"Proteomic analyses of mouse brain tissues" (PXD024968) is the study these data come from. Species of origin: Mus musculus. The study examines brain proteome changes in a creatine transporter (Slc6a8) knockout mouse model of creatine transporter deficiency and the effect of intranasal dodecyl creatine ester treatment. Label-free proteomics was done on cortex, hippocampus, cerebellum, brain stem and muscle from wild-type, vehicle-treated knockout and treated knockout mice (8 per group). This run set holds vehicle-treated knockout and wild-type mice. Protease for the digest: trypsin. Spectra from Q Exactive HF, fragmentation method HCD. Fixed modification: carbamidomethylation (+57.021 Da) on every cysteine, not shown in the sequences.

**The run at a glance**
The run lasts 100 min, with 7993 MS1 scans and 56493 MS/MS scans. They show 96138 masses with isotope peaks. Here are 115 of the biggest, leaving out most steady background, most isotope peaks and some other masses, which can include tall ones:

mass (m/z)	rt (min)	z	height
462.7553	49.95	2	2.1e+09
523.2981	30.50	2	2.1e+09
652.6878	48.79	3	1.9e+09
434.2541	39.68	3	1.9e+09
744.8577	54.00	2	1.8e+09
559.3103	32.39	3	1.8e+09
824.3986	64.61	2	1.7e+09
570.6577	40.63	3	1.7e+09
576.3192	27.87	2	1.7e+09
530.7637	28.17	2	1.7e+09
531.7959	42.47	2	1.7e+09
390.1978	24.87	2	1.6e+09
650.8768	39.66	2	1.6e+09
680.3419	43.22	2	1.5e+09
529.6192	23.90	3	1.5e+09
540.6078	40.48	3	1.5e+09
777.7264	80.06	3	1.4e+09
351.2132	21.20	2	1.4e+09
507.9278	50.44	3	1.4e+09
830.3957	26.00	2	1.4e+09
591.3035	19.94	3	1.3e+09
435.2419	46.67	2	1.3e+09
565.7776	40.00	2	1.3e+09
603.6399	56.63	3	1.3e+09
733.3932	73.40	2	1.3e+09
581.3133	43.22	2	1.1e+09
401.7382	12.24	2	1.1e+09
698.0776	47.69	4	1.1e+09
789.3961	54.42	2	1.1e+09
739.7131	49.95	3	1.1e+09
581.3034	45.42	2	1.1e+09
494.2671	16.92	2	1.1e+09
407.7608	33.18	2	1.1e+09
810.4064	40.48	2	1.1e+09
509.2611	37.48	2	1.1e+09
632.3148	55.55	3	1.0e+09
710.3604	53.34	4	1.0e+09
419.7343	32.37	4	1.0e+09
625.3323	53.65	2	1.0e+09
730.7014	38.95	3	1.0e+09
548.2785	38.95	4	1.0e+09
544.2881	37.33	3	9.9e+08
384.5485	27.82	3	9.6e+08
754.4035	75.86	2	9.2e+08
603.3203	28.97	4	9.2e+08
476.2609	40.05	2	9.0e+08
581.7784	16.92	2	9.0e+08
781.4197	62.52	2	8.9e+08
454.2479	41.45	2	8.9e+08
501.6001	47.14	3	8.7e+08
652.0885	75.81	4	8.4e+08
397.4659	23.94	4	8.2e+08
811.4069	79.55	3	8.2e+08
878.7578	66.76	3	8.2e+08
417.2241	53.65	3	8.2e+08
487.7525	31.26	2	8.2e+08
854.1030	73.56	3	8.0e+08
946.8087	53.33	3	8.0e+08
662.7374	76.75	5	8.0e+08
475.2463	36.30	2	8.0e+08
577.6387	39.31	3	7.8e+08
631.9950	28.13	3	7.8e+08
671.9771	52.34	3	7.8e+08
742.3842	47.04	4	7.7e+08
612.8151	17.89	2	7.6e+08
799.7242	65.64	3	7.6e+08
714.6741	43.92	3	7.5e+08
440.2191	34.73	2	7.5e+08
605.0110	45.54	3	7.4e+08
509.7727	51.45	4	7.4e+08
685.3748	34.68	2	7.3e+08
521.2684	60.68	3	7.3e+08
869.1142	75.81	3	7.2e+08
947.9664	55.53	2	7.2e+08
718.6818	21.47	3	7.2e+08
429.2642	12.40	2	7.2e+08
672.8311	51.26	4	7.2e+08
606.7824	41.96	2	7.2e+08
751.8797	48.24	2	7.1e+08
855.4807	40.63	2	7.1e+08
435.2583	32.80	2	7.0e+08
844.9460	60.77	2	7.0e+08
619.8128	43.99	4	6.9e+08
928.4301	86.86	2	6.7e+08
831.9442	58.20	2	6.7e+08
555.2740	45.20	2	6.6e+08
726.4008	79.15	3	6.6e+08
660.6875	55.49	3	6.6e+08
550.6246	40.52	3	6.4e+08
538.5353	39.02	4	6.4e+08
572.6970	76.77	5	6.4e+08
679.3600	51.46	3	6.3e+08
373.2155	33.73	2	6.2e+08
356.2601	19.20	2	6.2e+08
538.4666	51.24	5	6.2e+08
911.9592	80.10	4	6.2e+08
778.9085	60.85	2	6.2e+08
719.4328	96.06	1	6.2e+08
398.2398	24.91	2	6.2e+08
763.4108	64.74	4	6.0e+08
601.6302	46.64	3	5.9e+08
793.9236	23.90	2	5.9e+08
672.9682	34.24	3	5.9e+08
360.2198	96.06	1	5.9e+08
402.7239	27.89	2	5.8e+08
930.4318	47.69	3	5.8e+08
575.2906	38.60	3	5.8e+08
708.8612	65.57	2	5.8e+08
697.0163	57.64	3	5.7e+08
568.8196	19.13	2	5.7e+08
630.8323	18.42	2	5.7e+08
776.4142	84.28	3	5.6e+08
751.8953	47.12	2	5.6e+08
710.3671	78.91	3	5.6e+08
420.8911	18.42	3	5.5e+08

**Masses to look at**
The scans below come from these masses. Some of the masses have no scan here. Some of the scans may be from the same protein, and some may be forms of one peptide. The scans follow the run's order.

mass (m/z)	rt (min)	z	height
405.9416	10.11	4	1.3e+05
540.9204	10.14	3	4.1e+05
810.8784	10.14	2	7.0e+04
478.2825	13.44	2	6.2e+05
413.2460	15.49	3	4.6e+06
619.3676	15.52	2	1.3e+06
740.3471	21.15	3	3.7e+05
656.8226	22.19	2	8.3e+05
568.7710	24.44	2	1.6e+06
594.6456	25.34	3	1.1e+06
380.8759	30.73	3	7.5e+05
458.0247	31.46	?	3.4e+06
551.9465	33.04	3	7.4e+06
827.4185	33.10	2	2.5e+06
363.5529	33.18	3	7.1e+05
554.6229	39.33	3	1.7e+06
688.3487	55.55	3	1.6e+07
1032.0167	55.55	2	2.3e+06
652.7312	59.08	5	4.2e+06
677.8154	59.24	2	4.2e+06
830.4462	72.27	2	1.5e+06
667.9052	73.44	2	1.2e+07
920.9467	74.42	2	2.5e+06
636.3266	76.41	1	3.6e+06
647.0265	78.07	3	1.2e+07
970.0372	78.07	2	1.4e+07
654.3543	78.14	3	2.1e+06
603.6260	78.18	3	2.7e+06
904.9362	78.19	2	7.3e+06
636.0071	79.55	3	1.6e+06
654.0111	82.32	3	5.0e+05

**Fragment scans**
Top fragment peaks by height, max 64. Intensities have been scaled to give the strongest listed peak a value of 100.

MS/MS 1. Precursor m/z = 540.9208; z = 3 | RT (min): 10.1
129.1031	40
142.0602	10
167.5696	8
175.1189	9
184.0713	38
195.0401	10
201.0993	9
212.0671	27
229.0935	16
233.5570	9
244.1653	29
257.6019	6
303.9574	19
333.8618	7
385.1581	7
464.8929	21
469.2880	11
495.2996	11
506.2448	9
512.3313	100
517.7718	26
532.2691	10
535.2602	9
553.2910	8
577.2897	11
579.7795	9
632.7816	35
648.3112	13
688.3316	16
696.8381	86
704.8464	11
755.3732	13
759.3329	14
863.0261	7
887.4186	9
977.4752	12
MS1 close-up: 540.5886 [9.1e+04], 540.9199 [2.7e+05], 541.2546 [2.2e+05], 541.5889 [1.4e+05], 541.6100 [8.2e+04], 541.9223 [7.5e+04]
First choice: NNPHRDFYNCRK
Probability correct: 90%
Also possible: nothing close
Source protein: AMP deaminase 1 (Ampd1, Q3V1D3)
Peak assignments:
y1-H2O+: 129.1031
a2+: 201.0993
b2-NH3+: 212.0671
b2+: 229.0935
y10+++: 464.8929
y4+: 577.2897
y8++: 579.7795
y9++: 648.3112
y10-NH3++: 688.3316
y10++: 696.8381
y6+: 887.4186

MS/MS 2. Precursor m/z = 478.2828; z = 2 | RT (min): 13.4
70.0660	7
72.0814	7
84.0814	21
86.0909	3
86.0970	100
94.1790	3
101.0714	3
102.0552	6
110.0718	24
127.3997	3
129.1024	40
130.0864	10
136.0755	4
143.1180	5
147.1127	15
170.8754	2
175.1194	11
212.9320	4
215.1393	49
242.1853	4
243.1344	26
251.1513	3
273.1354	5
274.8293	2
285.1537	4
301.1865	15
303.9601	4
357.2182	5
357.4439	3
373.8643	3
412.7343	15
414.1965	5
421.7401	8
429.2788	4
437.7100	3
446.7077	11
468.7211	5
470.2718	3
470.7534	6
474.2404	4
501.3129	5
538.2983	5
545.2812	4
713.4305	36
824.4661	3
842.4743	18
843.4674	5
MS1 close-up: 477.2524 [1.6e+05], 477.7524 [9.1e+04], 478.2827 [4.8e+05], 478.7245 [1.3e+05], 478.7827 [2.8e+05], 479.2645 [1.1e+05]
First choice: IEGNLKGPK
Probability correct: 99%
Also possible: nothing close
Source protein: AHNAK nucleoprotein (Ahnak, E9Q616)
Peak assignments:
imm P: 70.0660
imm K-NH3: 84.0814
imm L/I: 86.0970
imm E: 102.0552
y1-H2O+: 129.1024
y1-NH3+: 130.0864
y1+: 147.1127
a2+: 215.1393
int(LK): 242.1853
b2+: 243.1344
int(GNL): 285.1537
y3+: 301.1865
y7++: 357.2182
y8-H2O++: 412.7343
b4+: 414.1965
y8++: 421.7401
y4+: 429.2788
y7+: 713.4305
y8-H2O+: 824.4661
y8+: 842.4743

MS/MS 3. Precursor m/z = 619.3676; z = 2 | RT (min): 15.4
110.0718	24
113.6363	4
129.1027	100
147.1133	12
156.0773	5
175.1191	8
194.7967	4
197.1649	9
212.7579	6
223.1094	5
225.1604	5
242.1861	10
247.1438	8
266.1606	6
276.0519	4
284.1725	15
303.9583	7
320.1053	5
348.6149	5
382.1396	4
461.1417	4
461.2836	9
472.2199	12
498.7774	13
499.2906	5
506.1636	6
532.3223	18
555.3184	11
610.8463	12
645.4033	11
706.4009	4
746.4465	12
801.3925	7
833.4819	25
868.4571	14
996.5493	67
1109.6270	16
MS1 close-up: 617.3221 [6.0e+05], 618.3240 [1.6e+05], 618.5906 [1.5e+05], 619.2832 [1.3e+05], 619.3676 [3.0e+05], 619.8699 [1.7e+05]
First choice: KIYSTLAGTRK
Probability correct: 99%
Also possible: nothing close
Source protein: Electrogenic aspartate/glutamate antiporter SLC25A12, mitochondrial (Slc25a12, Q8BH59)
Peak assignments:
y1-H2O+: 129.1027
y1+: 147.1133
b2-NH3+: 225.1604
b2+: 242.1861
y4+: 461.2836
y9++: 498.7774
y5+: 532.3223
y10++: 555.3184
p-NH3++: 610.8463
y6+: 645.4033
b6+: 706.4009
y7+: 746.4465
y8+: 833.4819
y9+: 996.5493
y10+: 1109.6270

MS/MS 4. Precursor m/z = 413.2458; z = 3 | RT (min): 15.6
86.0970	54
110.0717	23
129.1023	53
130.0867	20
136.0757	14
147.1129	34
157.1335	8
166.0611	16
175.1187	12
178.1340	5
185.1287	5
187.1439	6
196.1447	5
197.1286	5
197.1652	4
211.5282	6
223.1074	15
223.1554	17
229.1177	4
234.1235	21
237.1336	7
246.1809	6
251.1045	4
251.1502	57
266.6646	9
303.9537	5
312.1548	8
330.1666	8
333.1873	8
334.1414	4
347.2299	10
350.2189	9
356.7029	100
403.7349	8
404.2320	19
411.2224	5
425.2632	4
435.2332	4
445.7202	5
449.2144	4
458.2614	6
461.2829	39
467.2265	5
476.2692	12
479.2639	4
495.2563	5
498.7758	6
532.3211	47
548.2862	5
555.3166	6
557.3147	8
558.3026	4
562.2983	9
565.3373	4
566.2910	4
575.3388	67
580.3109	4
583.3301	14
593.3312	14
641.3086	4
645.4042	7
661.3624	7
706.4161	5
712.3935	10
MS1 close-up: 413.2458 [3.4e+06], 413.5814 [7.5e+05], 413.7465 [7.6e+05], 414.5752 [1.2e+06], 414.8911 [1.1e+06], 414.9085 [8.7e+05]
Same neutral mass as scan 3, in a different charge state and at about the same time. Recurring here: scan 3's b6+, y1+, y4+, y5+, y6+, y9++ and y10++.
First choice: KIYSTLAGTRK
Probability correct: 99%
Also possible: nothing close
Source protein: Electrogenic aspartate/glutamate antiporter SLC25A12, mitochondrial (Slc25a12, Q8BH59)
Peak assignments:
imm L/I: 86.0970
y1-H2O+: 129.1023
y1-NH3+: 130.0867
imm Y: 136.0757
y1+: 147.1129
y5++: 266.6646
y4+: 461.2829
y9++: 498.7758
y5+: 532.3211
y10++: 555.3166
a5+: 565.3373
b5+: 593.3312
y6+: 645.4042
b6+: 706.4161

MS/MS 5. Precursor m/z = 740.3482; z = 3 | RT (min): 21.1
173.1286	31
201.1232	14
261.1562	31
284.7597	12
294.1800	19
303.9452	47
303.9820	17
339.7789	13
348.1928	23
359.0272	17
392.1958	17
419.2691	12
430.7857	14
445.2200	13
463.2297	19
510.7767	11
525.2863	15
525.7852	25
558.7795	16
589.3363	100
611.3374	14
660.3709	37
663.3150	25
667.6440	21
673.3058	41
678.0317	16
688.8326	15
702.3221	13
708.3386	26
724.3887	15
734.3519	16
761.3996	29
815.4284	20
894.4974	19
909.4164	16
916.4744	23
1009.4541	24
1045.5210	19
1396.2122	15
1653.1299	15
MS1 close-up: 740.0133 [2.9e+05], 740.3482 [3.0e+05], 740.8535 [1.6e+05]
First choice: LSPSQDHDSSDSSSKAPPTFK as its M+1 isotope
Probability correct: 90%
Also possible: nothing close
Source protein: Striated muscle-specific serine/threonine-protein kinase (Speg, Q62407)
Peak assignments:
a2+: 173.1286
b2+: 201.1232
y2+: 294.1800
y10++: 525.2863
y10++ M+1: 525.7852
y5+: 589.3363
y6+: 660.3709
y19+++: 673.3058
y20+++: 702.3221
p-NH3+++: 734.3519
y19++: 1009.4541

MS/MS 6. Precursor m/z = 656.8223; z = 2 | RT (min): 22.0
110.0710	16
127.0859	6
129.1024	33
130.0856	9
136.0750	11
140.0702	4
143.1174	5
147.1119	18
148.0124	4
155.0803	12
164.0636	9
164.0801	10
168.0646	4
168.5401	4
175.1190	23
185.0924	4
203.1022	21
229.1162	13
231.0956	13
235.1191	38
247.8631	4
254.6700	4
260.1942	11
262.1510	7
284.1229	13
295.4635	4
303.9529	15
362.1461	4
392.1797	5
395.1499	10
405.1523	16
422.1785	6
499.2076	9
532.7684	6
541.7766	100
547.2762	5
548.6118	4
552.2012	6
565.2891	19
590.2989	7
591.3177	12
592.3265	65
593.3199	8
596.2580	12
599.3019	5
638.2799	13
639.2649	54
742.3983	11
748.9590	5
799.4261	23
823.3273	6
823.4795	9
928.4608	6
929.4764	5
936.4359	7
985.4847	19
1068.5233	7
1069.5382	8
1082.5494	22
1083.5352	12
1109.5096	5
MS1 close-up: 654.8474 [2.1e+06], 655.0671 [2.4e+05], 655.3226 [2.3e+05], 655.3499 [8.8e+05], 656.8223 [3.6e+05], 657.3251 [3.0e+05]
First choice: TEPGEGPQQEIK
Probability correct: 99%
Also possible: nothing close
Source protein: Striated muscle-specific serine/threonine-protein kinase (Speg, Q62407)
Peak assignments:
y1-H2O+: 129.1024
y1-NH3+: 130.0856
y1+: 147.1119
a2+: 203.1022
b2+: 231.0956
y2+: 260.1942
int(EPG): 284.1229
y10-H2O++: 532.7684
y10++: 541.7766
y6+: 742.3983
y7+: 799.4261
y8+: 928.4608
y9+: 985.4847
y10+: 1082.5494

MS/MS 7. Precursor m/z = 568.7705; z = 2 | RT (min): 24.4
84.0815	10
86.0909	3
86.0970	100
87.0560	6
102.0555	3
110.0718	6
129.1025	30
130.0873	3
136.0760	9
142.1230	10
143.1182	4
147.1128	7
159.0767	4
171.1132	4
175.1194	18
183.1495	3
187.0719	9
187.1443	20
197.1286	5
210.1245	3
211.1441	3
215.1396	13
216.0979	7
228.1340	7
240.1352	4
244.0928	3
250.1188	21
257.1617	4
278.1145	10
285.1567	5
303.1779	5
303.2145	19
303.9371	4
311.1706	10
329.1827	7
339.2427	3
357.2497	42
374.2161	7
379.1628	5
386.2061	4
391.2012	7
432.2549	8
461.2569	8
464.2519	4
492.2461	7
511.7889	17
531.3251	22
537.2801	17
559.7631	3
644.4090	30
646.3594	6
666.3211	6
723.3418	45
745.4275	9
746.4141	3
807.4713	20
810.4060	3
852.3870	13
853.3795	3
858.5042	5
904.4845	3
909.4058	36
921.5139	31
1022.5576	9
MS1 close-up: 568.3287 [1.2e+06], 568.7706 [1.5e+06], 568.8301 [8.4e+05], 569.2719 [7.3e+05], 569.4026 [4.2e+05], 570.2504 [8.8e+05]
First choice: GGLGEGEYAQR
Probability correct: 99%
Also possible: nothing close
Source protein: Striated muscle-specific serine/threonine-protein kinase (Speg, Q62407)
Peak assignments:
imm L/I: 86.0970
a2+: 87.0560
imm E: 102.0555
imm Y: 136.0760
y1+: 175.1194
b3-H2O+: 210.1245
b3+: 228.1340
int(GEG): 244.0928
a4+: 257.1617
b4+: 285.1567
y2+: 303.1779
y3+: 374.2161
y4+: 537.2801
p-H2O++: 559.7631
y5+: 666.3211
y6+: 723.3418
y7+: 852.3870
y8+: 909.4058
Looks chimeric with: ITNYIVEKR/2 at m/z 568.33, with b2+ 215.1396, y2+ 303.2145, b3+ 329.1827, y3+ 432.2549, b4+ 492.2461, y4+ 531.3251, y5+ 644.4090, y6+ 807.4713, y7+ 921.5139

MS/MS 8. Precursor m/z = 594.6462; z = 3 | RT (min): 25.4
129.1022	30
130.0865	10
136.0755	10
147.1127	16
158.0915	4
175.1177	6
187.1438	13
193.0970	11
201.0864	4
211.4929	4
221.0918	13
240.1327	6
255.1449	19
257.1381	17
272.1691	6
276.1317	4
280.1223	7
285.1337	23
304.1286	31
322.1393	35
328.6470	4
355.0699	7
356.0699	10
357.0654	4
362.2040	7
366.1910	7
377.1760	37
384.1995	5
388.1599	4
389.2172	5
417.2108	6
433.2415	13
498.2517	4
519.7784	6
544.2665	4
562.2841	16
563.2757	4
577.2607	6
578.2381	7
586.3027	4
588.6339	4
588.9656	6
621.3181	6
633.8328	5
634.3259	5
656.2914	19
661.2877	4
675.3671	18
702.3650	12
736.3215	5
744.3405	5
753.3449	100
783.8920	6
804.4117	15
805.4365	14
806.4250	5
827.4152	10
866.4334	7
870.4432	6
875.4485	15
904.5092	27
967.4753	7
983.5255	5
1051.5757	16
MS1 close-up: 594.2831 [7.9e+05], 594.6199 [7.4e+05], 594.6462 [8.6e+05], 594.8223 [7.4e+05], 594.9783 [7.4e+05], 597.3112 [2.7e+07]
First choice: KSYHIDADRVVYSTK
Probability correct: 90%
Also possible: nothing close
Source protein: AMP deaminase 1 (Ampd1, Q3V1D3)
Peak assignments:
y1-H2O+: 129.1022
y1-NH3+: 130.0865
imm Y: 136.0755
y1+: 147.1127
y4+: 498.2517
y9++: 519.7784
p-H2O+++: 588.6339
p-NH3+++: 588.9656
y11++: 633.8328
b11-NH3++: 634.3259
y12++: 702.3650
y13++: 783.8920
y14++: 827.4152
Looks chimeric with: GYTLPPHCSR/2 at m/z 594.28, with y1+ 175.1177, b2+ 221.0918, b3+ 322.1393, y5+ 656.2914, y6+ 753.3449, y8+ 967.4753

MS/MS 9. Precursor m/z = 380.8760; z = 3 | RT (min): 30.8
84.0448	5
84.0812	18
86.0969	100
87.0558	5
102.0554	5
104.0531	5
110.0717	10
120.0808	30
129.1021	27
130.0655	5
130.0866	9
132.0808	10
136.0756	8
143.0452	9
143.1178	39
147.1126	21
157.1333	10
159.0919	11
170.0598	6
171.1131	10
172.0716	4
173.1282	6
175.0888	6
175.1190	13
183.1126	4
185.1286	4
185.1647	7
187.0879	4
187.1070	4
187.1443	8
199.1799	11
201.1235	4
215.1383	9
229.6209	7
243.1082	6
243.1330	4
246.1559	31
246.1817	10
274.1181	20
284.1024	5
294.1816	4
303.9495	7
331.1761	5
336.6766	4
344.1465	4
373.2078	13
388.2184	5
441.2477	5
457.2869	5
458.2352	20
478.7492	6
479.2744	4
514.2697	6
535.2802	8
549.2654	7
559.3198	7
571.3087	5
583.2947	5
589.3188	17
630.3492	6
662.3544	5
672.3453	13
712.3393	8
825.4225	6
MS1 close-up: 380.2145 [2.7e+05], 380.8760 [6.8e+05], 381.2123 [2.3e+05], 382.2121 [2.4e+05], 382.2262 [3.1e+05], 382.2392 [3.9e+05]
First choice: LAGNLHFSGPK
Probability correct: 99%
Also possible: nothing close
Source protein: AHNAK nucleoprotein (Ahnak, E9Q616)
Peak assignments:
imm K-NH3: 84.0812
imm L/I: 86.0969
imm N: 87.0558
imm H: 110.0717
imm F: 120.0808
y1-H2O+: 129.1021
y1-NH3+: 130.0866
y1+: 147.1126
a2+: 157.1333
b2+: 185.1286
int(AGN): 243.1082
y6++: 336.6766
y4+: 388.2184
y9++: 478.7492
y10++: 514.2697
y6+: 672.3453

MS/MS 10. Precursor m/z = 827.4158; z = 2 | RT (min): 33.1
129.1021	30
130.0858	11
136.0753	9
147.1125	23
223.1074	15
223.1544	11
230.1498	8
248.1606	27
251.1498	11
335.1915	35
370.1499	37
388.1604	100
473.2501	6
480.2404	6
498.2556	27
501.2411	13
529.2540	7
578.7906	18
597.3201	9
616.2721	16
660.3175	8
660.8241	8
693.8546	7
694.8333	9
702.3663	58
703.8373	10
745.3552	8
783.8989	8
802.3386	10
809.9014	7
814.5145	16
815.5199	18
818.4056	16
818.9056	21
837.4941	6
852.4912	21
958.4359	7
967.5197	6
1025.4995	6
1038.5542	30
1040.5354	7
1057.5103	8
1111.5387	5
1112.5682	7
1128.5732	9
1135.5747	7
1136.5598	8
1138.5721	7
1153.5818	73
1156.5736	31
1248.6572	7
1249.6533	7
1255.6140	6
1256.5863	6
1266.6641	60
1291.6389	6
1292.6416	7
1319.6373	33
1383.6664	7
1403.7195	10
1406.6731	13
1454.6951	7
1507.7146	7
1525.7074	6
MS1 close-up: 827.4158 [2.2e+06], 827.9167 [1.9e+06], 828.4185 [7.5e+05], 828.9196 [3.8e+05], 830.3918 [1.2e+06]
Against scan 8, the neutral mass is about 128.10 Da lighter. Shared peaks include scan 8's y1+, y4+, y12++ and y13++.
First choice: SYHIDADRVVYSTK
Probability correct: 99%
Also possible: nothing close
Source protein: AMP deaminase 1 (Ampd1, Q3V1D3)
Peak assignments:
y1-H2O+: 129.1021
y1-NH3+: 130.0858
imm Y: 136.0753
y1+: 147.1125
a2+: 223.1074
int(HI-CO): 223.1544
y2-H2O+: 230.1498
y2+: 248.1606
int(HI): 251.1498
y3+: 335.1915
b3-H2O+: 370.1499
b3+: 388.1604
a4+: 473.2501
y4-H2O+: 480.2404
y4+: 498.2556
b4+: 501.2411
b9++: 529.2540
b10++: 578.7906
y5+: 597.3201
b5+: 616.2721
b11++: 660.3175
b11++ M+1: 660.8241
y12-NH3++: 693.8546
b12-H2O++: 694.8333
y12++: 702.3663
b12++: 703.8373
b13-H2O++: 745.3552
y13++: 783.8989
b7+: 802.3386
p-H2O++: 818.4056
p-NH3++: 818.9056
y7+: 852.4912
b8+: 958.4359
y8+: 967.5197
y9+: 1038.5542
b9+: 1057.5103
a10+: 1128.5732
y10-H2O+: 1135.5747
y10-NH3+: 1136.5598
b10-H2O+: 1138.5721
y10+: 1153.5818
b10+: 1156.5736
y11-H2O+: 1248.6572
y11-H2O+ M+1: 1249.6533
y11+: 1266.6641
a11+: 1291.6389
a11+ M+1: 1292.6416
b11+: 1319.6373
y12+: 1403.7195
b12+: 1406.6731
b13+: 1507.7146

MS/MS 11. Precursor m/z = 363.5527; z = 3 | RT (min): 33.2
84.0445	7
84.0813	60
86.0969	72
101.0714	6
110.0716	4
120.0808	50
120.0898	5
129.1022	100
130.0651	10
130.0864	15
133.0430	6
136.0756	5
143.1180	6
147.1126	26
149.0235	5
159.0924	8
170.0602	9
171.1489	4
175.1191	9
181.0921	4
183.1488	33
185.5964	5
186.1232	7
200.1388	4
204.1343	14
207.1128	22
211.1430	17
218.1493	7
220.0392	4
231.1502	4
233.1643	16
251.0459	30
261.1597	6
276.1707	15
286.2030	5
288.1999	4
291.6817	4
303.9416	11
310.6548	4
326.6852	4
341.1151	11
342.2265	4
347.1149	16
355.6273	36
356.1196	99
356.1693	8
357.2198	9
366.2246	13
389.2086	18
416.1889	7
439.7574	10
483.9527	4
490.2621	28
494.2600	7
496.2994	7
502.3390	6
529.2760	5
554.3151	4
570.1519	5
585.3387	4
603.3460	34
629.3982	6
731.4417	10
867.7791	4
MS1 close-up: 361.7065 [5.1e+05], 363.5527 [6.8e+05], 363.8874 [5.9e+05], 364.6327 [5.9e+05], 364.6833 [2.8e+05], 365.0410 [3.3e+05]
First choice: PLFKLTGQGK
Probability correct: 99%
Also possible: nothing close
Source protein: AMP deaminase 1 (Ampd1, Q3V1D3)
Peak assignments:
imm Q-NH3: 84.0445
imm K-NH3: 84.0813
imm L/I: 86.0969
imm Q: 101.0714
imm F: 120.0808
y1-H2O+: 129.1022
y1-NH3+: 130.0864
y1+: 147.1126
a2+: 183.1488
y2-H2O+: 186.1232
y2+: 204.1343
b2+: 211.1430
y7-H2O++: 357.2198
y7++: 366.2246
y8++: 439.7574
y5+: 490.2621
y9++: 496.2994
int(LFKL): 502.3390
y6-H2O+: 585.3387
y6+: 603.3460
y7+: 731.4417

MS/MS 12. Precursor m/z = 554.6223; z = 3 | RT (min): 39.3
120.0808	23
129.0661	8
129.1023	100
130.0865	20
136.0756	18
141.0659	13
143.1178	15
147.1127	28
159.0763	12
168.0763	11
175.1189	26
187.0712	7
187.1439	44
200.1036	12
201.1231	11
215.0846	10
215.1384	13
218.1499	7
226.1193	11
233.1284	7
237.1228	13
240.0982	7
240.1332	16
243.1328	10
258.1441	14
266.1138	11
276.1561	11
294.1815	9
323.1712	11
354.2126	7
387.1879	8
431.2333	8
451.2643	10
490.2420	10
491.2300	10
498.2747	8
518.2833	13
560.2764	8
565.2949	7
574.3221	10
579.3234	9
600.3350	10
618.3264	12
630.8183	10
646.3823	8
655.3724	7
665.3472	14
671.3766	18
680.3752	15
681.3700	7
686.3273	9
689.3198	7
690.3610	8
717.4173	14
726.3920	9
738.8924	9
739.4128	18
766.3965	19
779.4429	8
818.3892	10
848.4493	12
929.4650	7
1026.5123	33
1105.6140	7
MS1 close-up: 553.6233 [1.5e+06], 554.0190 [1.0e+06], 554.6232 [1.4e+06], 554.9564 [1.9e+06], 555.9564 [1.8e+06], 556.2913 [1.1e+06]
First choice: QGPPQKPYTFLEEK
Probability correct: 99%
Also possible: nothing close
Source protein: Striated muscle-specific serine/threonine-protein kinase (Speg, Q62407)
Peak assignments:
imm F: 120.0808
y1-H2O+: 129.1023
y1-NH3+: 130.0865
imm Y: 136.0756
y1+: 147.1127
b2-H2O+: 168.0763
y2-H2O+: 258.1441
b3-NH3+: 266.1138
y2+: 276.1561
int(PPQ): 323.1712
int(PQK): 354.2126
y3-H2O+: 387.1879
int(PPQK): 451.2643
b5-H2O+: 490.2420
b5-NH3+: 491.2300
y4+: 518.2833
b6-H2O+: 618.3264
y5+: 665.3472
y11-H2O++: 681.3700
y11++: 690.3610
y12++: 738.8924
y6+: 766.3965
y7+: 929.4650
y8+: 1026.5123

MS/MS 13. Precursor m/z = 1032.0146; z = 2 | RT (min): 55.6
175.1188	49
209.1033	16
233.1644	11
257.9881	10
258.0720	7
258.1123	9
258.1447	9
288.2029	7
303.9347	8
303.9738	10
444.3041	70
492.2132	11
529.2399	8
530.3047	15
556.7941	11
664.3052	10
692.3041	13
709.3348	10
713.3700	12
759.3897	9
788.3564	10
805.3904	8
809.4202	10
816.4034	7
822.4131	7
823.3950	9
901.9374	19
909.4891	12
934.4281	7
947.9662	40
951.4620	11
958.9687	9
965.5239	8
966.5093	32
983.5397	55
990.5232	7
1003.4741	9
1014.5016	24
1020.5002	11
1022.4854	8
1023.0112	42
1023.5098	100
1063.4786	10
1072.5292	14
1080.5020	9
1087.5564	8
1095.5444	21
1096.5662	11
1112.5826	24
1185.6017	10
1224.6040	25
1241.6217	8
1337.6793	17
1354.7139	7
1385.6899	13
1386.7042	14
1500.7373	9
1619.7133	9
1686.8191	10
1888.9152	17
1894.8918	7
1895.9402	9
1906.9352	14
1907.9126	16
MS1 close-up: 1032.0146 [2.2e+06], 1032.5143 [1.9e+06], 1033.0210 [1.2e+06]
First choice: FLGNNYLEEGPVGNDIRR
Probability correct: 99%
Also possible: nothing close
Source protein: AMP deaminase 1 (Ampd1, Q3V1D3)
Peak assignments:
y1+: 175.1188
a2+: 233.1644
y3+: 444.3041
b5-NH3+: 529.2399
y10++: 556.7941
b6-NH3+: 692.3041
b6+: 709.3348
y6-NH3+: 713.3700
y13++: 759.3897
b7-NH3+: 805.3904
y14++: 816.4034
b7+: 822.4131
y16++: 901.9374
y8-NH3+: 909.4891
b8-NH3+: 934.4281
b8+: 951.4620
y9-H2O+: 965.5239
y9-NH3+: 966.5093
y9+: 983.5397
p-H2O++: 1023.0112
p-NH3++: 1023.5098
b9-NH3+: 1063.4786
b9+: 1080.5020
y10-NH3+: 1095.5444
y10+: 1112.5826
y11-NH3+: 1224.6040
y11+: 1241.6217
y12-NH3+: 1337.6793
y12+: 1354.7139
y13-NH3+: 1500.7373
b17+: 1888.9152

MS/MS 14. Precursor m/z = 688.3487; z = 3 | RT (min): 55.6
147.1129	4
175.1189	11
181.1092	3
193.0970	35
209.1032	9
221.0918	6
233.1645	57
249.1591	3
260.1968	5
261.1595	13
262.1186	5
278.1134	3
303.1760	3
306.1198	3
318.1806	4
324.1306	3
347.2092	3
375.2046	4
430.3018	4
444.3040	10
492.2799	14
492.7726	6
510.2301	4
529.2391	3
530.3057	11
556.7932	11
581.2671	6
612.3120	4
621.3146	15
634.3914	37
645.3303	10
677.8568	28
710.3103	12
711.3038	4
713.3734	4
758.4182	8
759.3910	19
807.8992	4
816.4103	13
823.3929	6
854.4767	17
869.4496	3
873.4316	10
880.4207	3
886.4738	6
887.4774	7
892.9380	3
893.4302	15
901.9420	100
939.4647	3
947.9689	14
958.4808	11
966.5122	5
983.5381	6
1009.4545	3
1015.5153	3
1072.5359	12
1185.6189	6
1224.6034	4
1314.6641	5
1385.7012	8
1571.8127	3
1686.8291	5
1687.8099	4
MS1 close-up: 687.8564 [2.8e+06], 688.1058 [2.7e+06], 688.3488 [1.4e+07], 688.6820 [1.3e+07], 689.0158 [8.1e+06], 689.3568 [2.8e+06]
The same neutral mass as scan 13, in a different charge state and at about the same time. The peaks in common include scan 13's y1+, y3+, y9+, y10++, y13++, y14++ and y16++.
First choice: FLGNNYLEEGPVGNDIRR
Probability correct: 99%
Also possible: nothing close
Source protein: AMP deaminase 1 (Ampd1, Q3V1D3)
Peak assignments:
y1+: 175.1189
a2+: 233.1645
b2+: 261.1595
int(NY): 278.1134
b3+: 318.1806
y3+: 444.3040
b5-NH3+: 529.2391
y10++: 556.7932
y11-H2O++: 612.3120
y11++: 621.3146
y12++: 677.8568
y6-NH3+: 713.3734
y13++: 759.3910
y14-NH3++: 807.8992
y14++: 816.4103
y15++: 873.4316
y16-H2O++: 892.9380
y16-NH3++: 893.4302
y16++: 901.9420
y17++: 958.4808
y9-NH3+: 966.5122
y9+: 983.5381
y11-NH3+: 1224.6034

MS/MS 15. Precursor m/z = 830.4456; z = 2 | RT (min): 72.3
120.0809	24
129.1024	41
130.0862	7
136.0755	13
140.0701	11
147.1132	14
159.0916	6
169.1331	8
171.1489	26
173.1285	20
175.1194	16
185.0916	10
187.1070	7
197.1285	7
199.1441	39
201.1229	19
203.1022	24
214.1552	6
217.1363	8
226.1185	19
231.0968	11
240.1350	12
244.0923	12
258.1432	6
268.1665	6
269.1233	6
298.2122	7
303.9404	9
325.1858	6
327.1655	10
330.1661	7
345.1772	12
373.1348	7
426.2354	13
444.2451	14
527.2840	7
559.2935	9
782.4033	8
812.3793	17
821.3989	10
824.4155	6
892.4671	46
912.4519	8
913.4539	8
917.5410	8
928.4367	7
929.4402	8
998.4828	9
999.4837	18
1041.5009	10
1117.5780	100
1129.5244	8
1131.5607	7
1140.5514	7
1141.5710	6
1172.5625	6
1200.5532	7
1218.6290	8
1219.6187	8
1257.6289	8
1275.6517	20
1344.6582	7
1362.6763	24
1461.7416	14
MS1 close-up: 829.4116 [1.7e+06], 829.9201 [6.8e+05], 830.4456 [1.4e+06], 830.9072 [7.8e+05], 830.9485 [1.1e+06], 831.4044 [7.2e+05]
First choice: VVVSGTPQPSLSWFR
Probability correct: 99%
Also possible: nothing close
Source protein: Striated muscle-specific serine/threonine-protein kinase (Speg, Q62407)
Peak assignments:
imm F: 120.0809
imm W: 159.0916
a2+: 171.1489
int(SL-CO): 173.1285
y1+: 175.1194
int(PS): 185.0916
int(VS): 187.1070
b2+: 199.1441
int(SL): 201.1229
int(PQ): 226.1185
b3+: 298.2122
int(TPQ): 327.1655
int(VSGT): 345.1772
int(QPSL): 426.2354
y9++: 559.2935
y7+: 892.4671
y9+: 1117.5780
y10+: 1218.6290
y11-H2O+: 1257.6289
y11+: 1275.6517
y12-H2O+: 1344.6582
y12+: 1362.6763
y13+: 1461.7416

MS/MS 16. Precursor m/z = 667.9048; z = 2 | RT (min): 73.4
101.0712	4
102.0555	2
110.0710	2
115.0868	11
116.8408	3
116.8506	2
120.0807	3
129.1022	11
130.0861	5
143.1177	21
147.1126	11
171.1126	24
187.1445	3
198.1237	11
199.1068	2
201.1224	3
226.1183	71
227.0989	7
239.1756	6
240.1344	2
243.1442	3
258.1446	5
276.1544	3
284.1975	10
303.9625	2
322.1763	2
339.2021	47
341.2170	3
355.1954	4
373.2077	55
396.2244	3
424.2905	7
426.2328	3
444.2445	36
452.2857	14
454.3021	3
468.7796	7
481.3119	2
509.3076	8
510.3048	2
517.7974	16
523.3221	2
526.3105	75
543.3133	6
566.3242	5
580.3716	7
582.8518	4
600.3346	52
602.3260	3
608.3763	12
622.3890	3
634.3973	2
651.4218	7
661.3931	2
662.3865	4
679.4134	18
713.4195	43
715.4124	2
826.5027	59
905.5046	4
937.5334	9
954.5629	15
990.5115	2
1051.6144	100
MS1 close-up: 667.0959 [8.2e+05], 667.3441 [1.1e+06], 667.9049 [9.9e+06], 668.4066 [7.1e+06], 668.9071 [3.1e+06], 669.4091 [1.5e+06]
First choice: GLIPQLIGVAPEK
Probability correct: 90%
Also possible: GLLPQLLGVAPEK (10%)
Source protein: Electrogenic aspartate/glutamate antiporter SLC25A12, mitochondrial (Slc25a12, Q8BH59) (or a close relative)
Peak assignments (top candidate):
imm Q: 101.0712
imm E: 102.0555
y1-H2O+: 129.1022
y1-NH3+: 130.0861
a2+: 143.1177
y1+: 147.1126
b2+: 171.1126
int(PQ-CO): 198.1237
int(PQ): 226.1183
y2-H2O+: 258.1446
y2+: 276.1544
b3+: 284.1975
int(IPQ): 339.2021
int(IGVA): 341.2170
y3-H2O+: 355.1954
y3+: 373.2077
y4-H2O+: 426.2328
y4+: 444.2445
int(LIPQ): 452.2857
y9-H2O++: 468.7796
a5+: 481.3119
b5+: 509.3076
y10-NH3++: 517.7974
y10++: 526.3105
y5+: 543.3133
y11++: 582.8518
y6+: 600.3346
int(PQLIGV): 608.3763
b6+: 622.3890
y7+: 713.4195
y8+: 826.5027
y9-NH3+: 937.5334
y9+: 954.5629
y10+: 1051.6144

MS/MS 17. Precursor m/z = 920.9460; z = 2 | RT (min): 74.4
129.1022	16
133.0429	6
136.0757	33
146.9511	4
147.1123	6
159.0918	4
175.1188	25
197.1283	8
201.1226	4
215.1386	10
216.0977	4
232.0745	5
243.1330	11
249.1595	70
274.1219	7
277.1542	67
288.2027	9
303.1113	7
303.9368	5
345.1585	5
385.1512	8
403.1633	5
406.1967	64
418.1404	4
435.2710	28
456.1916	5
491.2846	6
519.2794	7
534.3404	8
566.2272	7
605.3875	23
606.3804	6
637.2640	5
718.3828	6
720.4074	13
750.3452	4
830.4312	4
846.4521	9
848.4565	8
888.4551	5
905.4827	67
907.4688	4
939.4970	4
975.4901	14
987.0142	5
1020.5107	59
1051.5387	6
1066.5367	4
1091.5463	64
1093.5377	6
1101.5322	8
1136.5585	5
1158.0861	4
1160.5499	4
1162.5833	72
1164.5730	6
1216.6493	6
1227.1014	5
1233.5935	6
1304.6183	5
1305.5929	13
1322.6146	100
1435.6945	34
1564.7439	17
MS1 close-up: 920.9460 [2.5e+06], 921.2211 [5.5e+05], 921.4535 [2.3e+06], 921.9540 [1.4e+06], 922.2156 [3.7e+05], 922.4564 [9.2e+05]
First choice: YLEICAADGQDAVFLR
Probability correct: 99%
Also possible: nothing close
Source protein: Alpha-1-syntrophin (Snta1, Q61234)
Peak assignments:
imm C(cam): 133.0429
imm Y: 136.0757
y1+: 175.1188
int(LE-CO): 215.1386
int(CA): 232.0745
int(LE): 243.1330
a2+: 249.1595
int(IC): 274.1219
b2+: 277.1542
y2+: 288.2027
int(CAA): 303.1113
int(ICA): 345.1585
int(EIC-H2O): 385.1512
int(EIC): 403.1633
b3+: 406.1967
int(CAAD): 418.1404
y3+: 435.2710
a4+: 491.2846
b4+: 519.2794
y4+: 534.3404
y6+: 720.4074
b6+: 750.3452
y7+: 848.4565
y8-NH3+: 888.4551
y8+: 905.4827
y9+: 1020.5107
y10+: 1091.5463
y11+: 1162.5833
y12-NH3+: 1305.5929
y12+: 1322.6146
y13+: 1435.6945
y14+: 1564.7439

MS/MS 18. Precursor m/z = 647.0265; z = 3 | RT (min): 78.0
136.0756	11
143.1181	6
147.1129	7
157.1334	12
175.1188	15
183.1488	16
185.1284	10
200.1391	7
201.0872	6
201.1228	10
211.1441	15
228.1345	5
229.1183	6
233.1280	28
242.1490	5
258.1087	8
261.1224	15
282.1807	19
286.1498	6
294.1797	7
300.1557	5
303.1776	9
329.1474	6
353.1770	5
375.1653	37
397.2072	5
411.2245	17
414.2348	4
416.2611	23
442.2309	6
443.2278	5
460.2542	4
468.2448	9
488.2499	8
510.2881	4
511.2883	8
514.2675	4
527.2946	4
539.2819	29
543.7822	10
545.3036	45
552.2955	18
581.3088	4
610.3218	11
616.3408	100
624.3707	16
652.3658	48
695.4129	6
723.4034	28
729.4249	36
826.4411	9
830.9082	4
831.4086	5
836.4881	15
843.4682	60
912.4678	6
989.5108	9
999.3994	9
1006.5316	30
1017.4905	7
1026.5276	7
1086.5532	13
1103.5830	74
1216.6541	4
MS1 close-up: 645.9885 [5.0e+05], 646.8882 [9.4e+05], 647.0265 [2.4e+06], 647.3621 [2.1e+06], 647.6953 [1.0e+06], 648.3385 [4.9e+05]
First choice: IAPLAEGALPYNLAELQR
Probability correct: 99%
Also possible: nothing close
Source protein: Electrogenic aspartate/glutamate antiporter SLC25A12, mitochondrial (Slc25a12, Q8BH59)
Peak assignments:
imm Y: 136.0756
a2+: 157.1334
y1+: 175.1188
int(PL-CO): 183.1488
b2+: 185.1284
int(NL-CO): 200.1391
int(AE): 201.0872
int(PL): 211.1441
int(NL): 228.1345
int(PY-CO): 233.1280
int(LQ): 242.1490
int(AEG): 258.1087
int(PY): 261.1224
b3+: 282.1807
y2-NH3+: 286.1498
y2+: 303.1776
int(AEGA): 329.1474
int(PYN): 375.1653
int(PLAE): 411.2245
y3+: 416.2611
int(AELQ): 442.2309
int(PLAEG): 468.2448
int(LPYN): 488.2499
y4-H2O+: 527.2946
int(PLAEGA): 539.2819
y9-NH3++: 543.7822
y4+: 545.3036
y9++: 552.2955
y5+: 616.3408
a7+: 624.3707
b7+: 652.3658
a8+: 695.4129
b8+: 723.4034
y6+: 729.4249
y7-NH3+: 826.4411
b9+: 836.4881
y7+: 843.4682
y8-NH3+: 989.5108
y8+: 1006.5316
y9-NH3+: 1086.5532
y9+: 1103.5830

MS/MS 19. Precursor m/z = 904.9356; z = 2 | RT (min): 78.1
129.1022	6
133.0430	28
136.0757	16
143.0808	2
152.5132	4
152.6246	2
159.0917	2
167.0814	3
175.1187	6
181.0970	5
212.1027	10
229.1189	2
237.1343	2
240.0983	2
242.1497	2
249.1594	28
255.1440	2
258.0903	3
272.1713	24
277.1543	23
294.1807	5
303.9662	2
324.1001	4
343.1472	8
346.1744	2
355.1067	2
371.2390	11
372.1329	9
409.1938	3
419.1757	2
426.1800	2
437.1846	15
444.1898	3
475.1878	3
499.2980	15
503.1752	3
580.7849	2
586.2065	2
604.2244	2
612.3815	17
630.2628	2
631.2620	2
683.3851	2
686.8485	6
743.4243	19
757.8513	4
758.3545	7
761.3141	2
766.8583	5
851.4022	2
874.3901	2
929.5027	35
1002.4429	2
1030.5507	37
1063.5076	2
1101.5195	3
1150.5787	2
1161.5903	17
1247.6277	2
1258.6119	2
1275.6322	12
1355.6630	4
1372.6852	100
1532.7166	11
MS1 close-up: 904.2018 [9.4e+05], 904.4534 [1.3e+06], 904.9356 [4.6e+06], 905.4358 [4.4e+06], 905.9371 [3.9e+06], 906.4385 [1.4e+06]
First choice: IYCPNMTWMIQVPR
Probability correct: 99%
Also possible: nothing close
Source protein: AMP deaminase 1 (Ampd1, Q3V1D3)
Peak assignments:
imm C(cam): 133.0430
imm Y: 136.0757
imm W: 159.0917
y1+: 175.1187
int(PN): 212.1027
int(IQ): 242.1497
a2+: 249.1594
y2-NH3+: 255.1440
int(CP): 258.0903
y2+: 272.1713
b2+: 277.1543
int(YC): 324.1001
y3+: 371.2390
int(CPN): 372.1329
a3+: 409.1938
b3-H2O+: 419.1757
b3+: 437.1846
int(PNMT): 444.1898
y4+: 499.2980
int(CPNM): 503.1752
y5+: 612.3815
y11++: 686.8485
y6+: 743.4243
y12-H2O++: 757.8513
y12-NH3++: 758.3545
b6-H2O+: 761.3141
y12++: 766.8583
y7+: 929.5027
y8+: 1030.5507
y9+: 1161.5903
y10-NH3+: 1258.6119
y10+: 1275.6322
y11-NH3+: 1355.6630
y11+: 1372.6852
y12+: 1532.7166

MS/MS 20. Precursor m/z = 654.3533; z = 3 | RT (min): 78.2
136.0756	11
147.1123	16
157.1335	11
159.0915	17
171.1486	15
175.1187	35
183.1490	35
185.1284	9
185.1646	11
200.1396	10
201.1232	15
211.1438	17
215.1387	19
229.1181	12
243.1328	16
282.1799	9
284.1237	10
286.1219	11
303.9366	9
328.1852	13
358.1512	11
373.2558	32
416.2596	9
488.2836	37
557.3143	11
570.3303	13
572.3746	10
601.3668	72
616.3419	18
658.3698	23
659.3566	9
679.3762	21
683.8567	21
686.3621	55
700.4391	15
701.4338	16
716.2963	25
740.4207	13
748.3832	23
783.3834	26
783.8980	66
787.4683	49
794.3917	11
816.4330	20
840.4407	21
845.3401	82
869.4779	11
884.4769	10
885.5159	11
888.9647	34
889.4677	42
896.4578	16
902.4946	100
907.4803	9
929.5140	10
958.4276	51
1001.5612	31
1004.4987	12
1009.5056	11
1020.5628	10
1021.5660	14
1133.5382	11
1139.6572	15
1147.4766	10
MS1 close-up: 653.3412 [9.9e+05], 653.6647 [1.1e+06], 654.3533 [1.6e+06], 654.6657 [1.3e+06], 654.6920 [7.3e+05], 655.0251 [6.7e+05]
First choice: IAPLAEGALPYNLAELQR with a sodium ion in place of a proton (+21.982 Da); the site is not settled
Probability correct: 40%
Also possible: nothing close
Source protein: Electrogenic aspartate/glutamate antiporter SLC25A12, mitochondrial (Slc25a12, Q8BH59), if the peptide is right
Peak assignments:
imm Y: 136.0756
a2+: 157.1335
y1+: 175.1187
b2+: 185.1284
b3+: 282.1799
y3+: 416.2596
y5+: 616.3419
y13++: 748.3832
y14++: 783.8980
y15++: 840.4407
y16++: 888.9647
y16++ M+1: 889.4677

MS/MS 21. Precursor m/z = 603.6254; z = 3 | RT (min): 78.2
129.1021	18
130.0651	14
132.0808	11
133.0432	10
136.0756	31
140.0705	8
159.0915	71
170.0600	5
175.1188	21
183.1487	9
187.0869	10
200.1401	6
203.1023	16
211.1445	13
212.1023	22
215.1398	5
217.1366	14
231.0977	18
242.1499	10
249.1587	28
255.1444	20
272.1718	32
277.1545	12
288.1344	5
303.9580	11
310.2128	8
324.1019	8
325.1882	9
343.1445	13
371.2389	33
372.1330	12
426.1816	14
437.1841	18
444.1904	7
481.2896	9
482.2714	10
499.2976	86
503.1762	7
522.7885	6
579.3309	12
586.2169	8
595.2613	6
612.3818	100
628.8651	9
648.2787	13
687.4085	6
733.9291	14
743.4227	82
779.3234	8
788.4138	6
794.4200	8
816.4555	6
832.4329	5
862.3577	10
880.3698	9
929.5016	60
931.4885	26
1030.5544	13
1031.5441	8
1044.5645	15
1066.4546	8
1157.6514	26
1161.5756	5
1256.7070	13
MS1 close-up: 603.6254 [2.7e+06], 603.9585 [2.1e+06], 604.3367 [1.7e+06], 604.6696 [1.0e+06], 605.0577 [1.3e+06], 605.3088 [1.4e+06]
The same neutral mass as scan 19, at another charge and at about the same time. Recurring here: scan 19's y1+, y2+, y3+, y4+, y5+, y6+, y7+ and y8+.
First choice: IYCPNMTWMIQVPR
Probability correct: 99%
Also possible: nothing close
Source protein: AMP deaminase 1 (Ampd1, Q3V1D3)
Peak assignments:
imm C(cam): 133.0432
imm Y: 136.0756
imm W: 159.0915
y1+: 175.1188
int(PN): 212.1023
int(IQ): 242.1499
a2+: 249.1587
y2-NH3+: 255.1444
y2+: 272.1718
b2+: 277.1545
int(TW): 288.1344
int(YC): 324.1019
int(QVP): 325.1882
int(PNM): 343.1445
y3+: 371.2389
int(CPN): 372.1330
b3+: 437.1841
int(PNMT): 444.1904
y4-H2O+: 481.2896
y4-NH3+: 482.2714
y4+: 499.2976
int(CPNM): 503.1762
y5+: 612.3818
b5+: 648.2787
y6+: 743.4227
b6+: 779.3234
b7-H2O+: 862.3577
b7+: 880.3698
y7+: 929.5016
y8+: 1030.5544
b8+: 1066.4546

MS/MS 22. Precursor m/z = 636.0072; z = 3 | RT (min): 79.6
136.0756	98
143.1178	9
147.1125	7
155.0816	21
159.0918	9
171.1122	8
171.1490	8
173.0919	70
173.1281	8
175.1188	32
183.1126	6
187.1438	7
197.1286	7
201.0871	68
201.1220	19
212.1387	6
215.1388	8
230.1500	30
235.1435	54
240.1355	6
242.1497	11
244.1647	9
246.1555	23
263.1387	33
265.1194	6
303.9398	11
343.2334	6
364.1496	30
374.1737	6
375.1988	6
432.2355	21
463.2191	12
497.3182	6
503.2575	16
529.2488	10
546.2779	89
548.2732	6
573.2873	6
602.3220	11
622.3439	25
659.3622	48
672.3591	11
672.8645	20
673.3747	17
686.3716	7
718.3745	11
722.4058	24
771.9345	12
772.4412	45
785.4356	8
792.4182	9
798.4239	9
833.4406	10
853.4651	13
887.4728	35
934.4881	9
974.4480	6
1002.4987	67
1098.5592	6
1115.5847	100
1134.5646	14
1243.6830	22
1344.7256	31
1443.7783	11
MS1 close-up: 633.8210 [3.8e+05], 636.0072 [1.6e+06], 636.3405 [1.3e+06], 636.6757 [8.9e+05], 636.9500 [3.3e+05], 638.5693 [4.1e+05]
First choice: AEYVVTKLDDLINWAR
Probability correct: 99%
Also possible: nothing close
Source protein: NADH dehydrogenase [ubiquinone] iron-sulfur protein 7, mitochondrial (Ndufs7, Q9DC70)
Peak assignments:
imm Y: 136.0756
imm W: 159.0918
a2+: 173.0919
int(VT-CO): 173.1281
y1+: 175.1188
int(VT-H2O): 183.1126
b2+: 201.0871
int(VT): 201.1220
int(TK-H2O): 212.1387
int(TK): 230.1500
int(YV-CO): 235.1435
y2+: 246.1555
int(YV): 263.1387
int(TKL): 343.2334
b3+: 364.1496
y3+: 432.2355
b4+: 463.2191
y4-NH3+: 529.2488
y4+: 546.2779
y10++: 622.3439
y5+: 659.3622
b12-NH3++: 672.3591
y11++: 672.8645
y12++: 722.4058
y13++: 771.9345
y6+: 772.4412
y14++: 853.4651
y7+: 887.4728
y8+: 1002.4987
y9-NH3+: 1098.5592
y9+: 1115.5847
b10+: 1134.5646
y10+: 1243.6830
y11+: 1344.7256

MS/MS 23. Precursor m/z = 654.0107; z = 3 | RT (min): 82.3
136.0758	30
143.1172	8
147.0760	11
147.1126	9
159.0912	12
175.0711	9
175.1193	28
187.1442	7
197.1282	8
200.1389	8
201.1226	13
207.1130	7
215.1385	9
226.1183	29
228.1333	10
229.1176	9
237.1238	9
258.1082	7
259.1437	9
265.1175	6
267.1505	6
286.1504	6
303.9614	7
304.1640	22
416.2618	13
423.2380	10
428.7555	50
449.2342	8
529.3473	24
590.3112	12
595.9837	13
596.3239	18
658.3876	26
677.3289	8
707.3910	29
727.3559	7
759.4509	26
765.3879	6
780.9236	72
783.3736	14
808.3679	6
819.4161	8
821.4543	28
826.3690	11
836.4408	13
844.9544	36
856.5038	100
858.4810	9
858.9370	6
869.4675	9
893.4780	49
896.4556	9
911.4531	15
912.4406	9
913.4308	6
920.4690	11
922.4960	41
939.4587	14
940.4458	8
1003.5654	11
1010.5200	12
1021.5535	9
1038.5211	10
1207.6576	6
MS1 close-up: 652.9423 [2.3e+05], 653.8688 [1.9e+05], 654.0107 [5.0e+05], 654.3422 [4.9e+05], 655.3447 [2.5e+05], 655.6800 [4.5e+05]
First choice: no peptide assigned

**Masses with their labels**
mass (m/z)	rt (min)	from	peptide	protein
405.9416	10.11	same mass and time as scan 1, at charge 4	NNPHRDFYNCRK	Ampd1
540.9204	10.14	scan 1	NNPHRDFYNCRK	Ampd1
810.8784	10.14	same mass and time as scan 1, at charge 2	NNPHRDFYNCRK	Ampd1
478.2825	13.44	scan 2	IEGNLKGPK	Ahnak
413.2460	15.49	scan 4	KIYSTLAGTRK	Slc25a12
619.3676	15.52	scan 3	KIYSTLAGTRK	Slc25a12
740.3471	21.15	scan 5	LSPSQDHDSSDSSSKAPPTFK as its M+1 isotope	Speg
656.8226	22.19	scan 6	TEPGEGPQQEIK	Speg
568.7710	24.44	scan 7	GGLGEGEYAQR	Speg
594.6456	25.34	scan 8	KSYHIDADRVVYSTK	Ampd1
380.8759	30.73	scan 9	LAGNLHFSGPK	Ahnak
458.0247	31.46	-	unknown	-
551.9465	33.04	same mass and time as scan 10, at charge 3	SYHIDADRVVYSTK	Ampd1
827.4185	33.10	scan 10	SYHIDADRVVYSTK	Ampd1
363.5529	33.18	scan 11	PLFKLTGQGK	Ampd1
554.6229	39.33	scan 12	QGPPQKPYTFLEEK	Speg
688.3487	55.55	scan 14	FLGNNYLEEGPVGNDIRR	Ampd1
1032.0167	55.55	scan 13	FLGNNYLEEGPVGNDIRR	Ampd1
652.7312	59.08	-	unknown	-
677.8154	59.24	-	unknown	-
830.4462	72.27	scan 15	VVVSGTPQPSLSWFR	Speg
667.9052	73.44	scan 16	GLIPQLIGVAPEK	Slc25a12 (or a close relative)
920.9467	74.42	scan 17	YLEICAADGQDAVFLR	Snta1
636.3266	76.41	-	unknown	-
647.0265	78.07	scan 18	IAPLAEGALPYNLAELQR	Slc25a12
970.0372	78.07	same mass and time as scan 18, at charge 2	IAPLAEGALPYNLAELQR	Slc25a12
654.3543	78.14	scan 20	IAPLAEGALPYNLAELQR + a sodium ion in place of a proton (+21.982 Da) (site open) (only a guess)	Slc25a12, if the peptide is right
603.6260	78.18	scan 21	IYCPNMTWMIQVPR	Ampd1
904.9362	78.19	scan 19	IYCPNMTWMIQVPR	Ampd1
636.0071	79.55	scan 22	AEYVVTKLDDLINWAR	Ndufs7
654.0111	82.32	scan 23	unknown	-

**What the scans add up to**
- Scans 1, 8, 10, 11, 13, 14, 19 and 21: 6 peptides of AMP deaminase 1 (Ampd1, Q3V1D3). These scans cover residues 2-11, 286-297, 319-333, 446-459 and 698-715 of its 745 residues.
- Scans 2 and 9: 2 peptides of AHNAK nucleoprotein (Ahnak, E9Q616). These scans cover residues 4935-4943 and 5386-5396 of its 5656 residues.
- Scans 3, 4, 16 and 18: 3 peptides of Electrogenic aspartate/glutamate antiporter SLC25A12, mitochondrial (Slc25a12, Q8BH59). These scans cover residues 234-244, 292-309 and 391-403 of its 677 residues. 1 of the peptides could also come from a close relative. Scan 20 may belong here too.
- Scans 5, 6, 7, 12 and 15: 5 peptides of Striated muscle-specific serine/threonine-protein kinase (Speg, Q62407). These scans cover residues 66-80, 585-596, 857-877, 2061-2071 and 2954-2967 of its 3262 residues.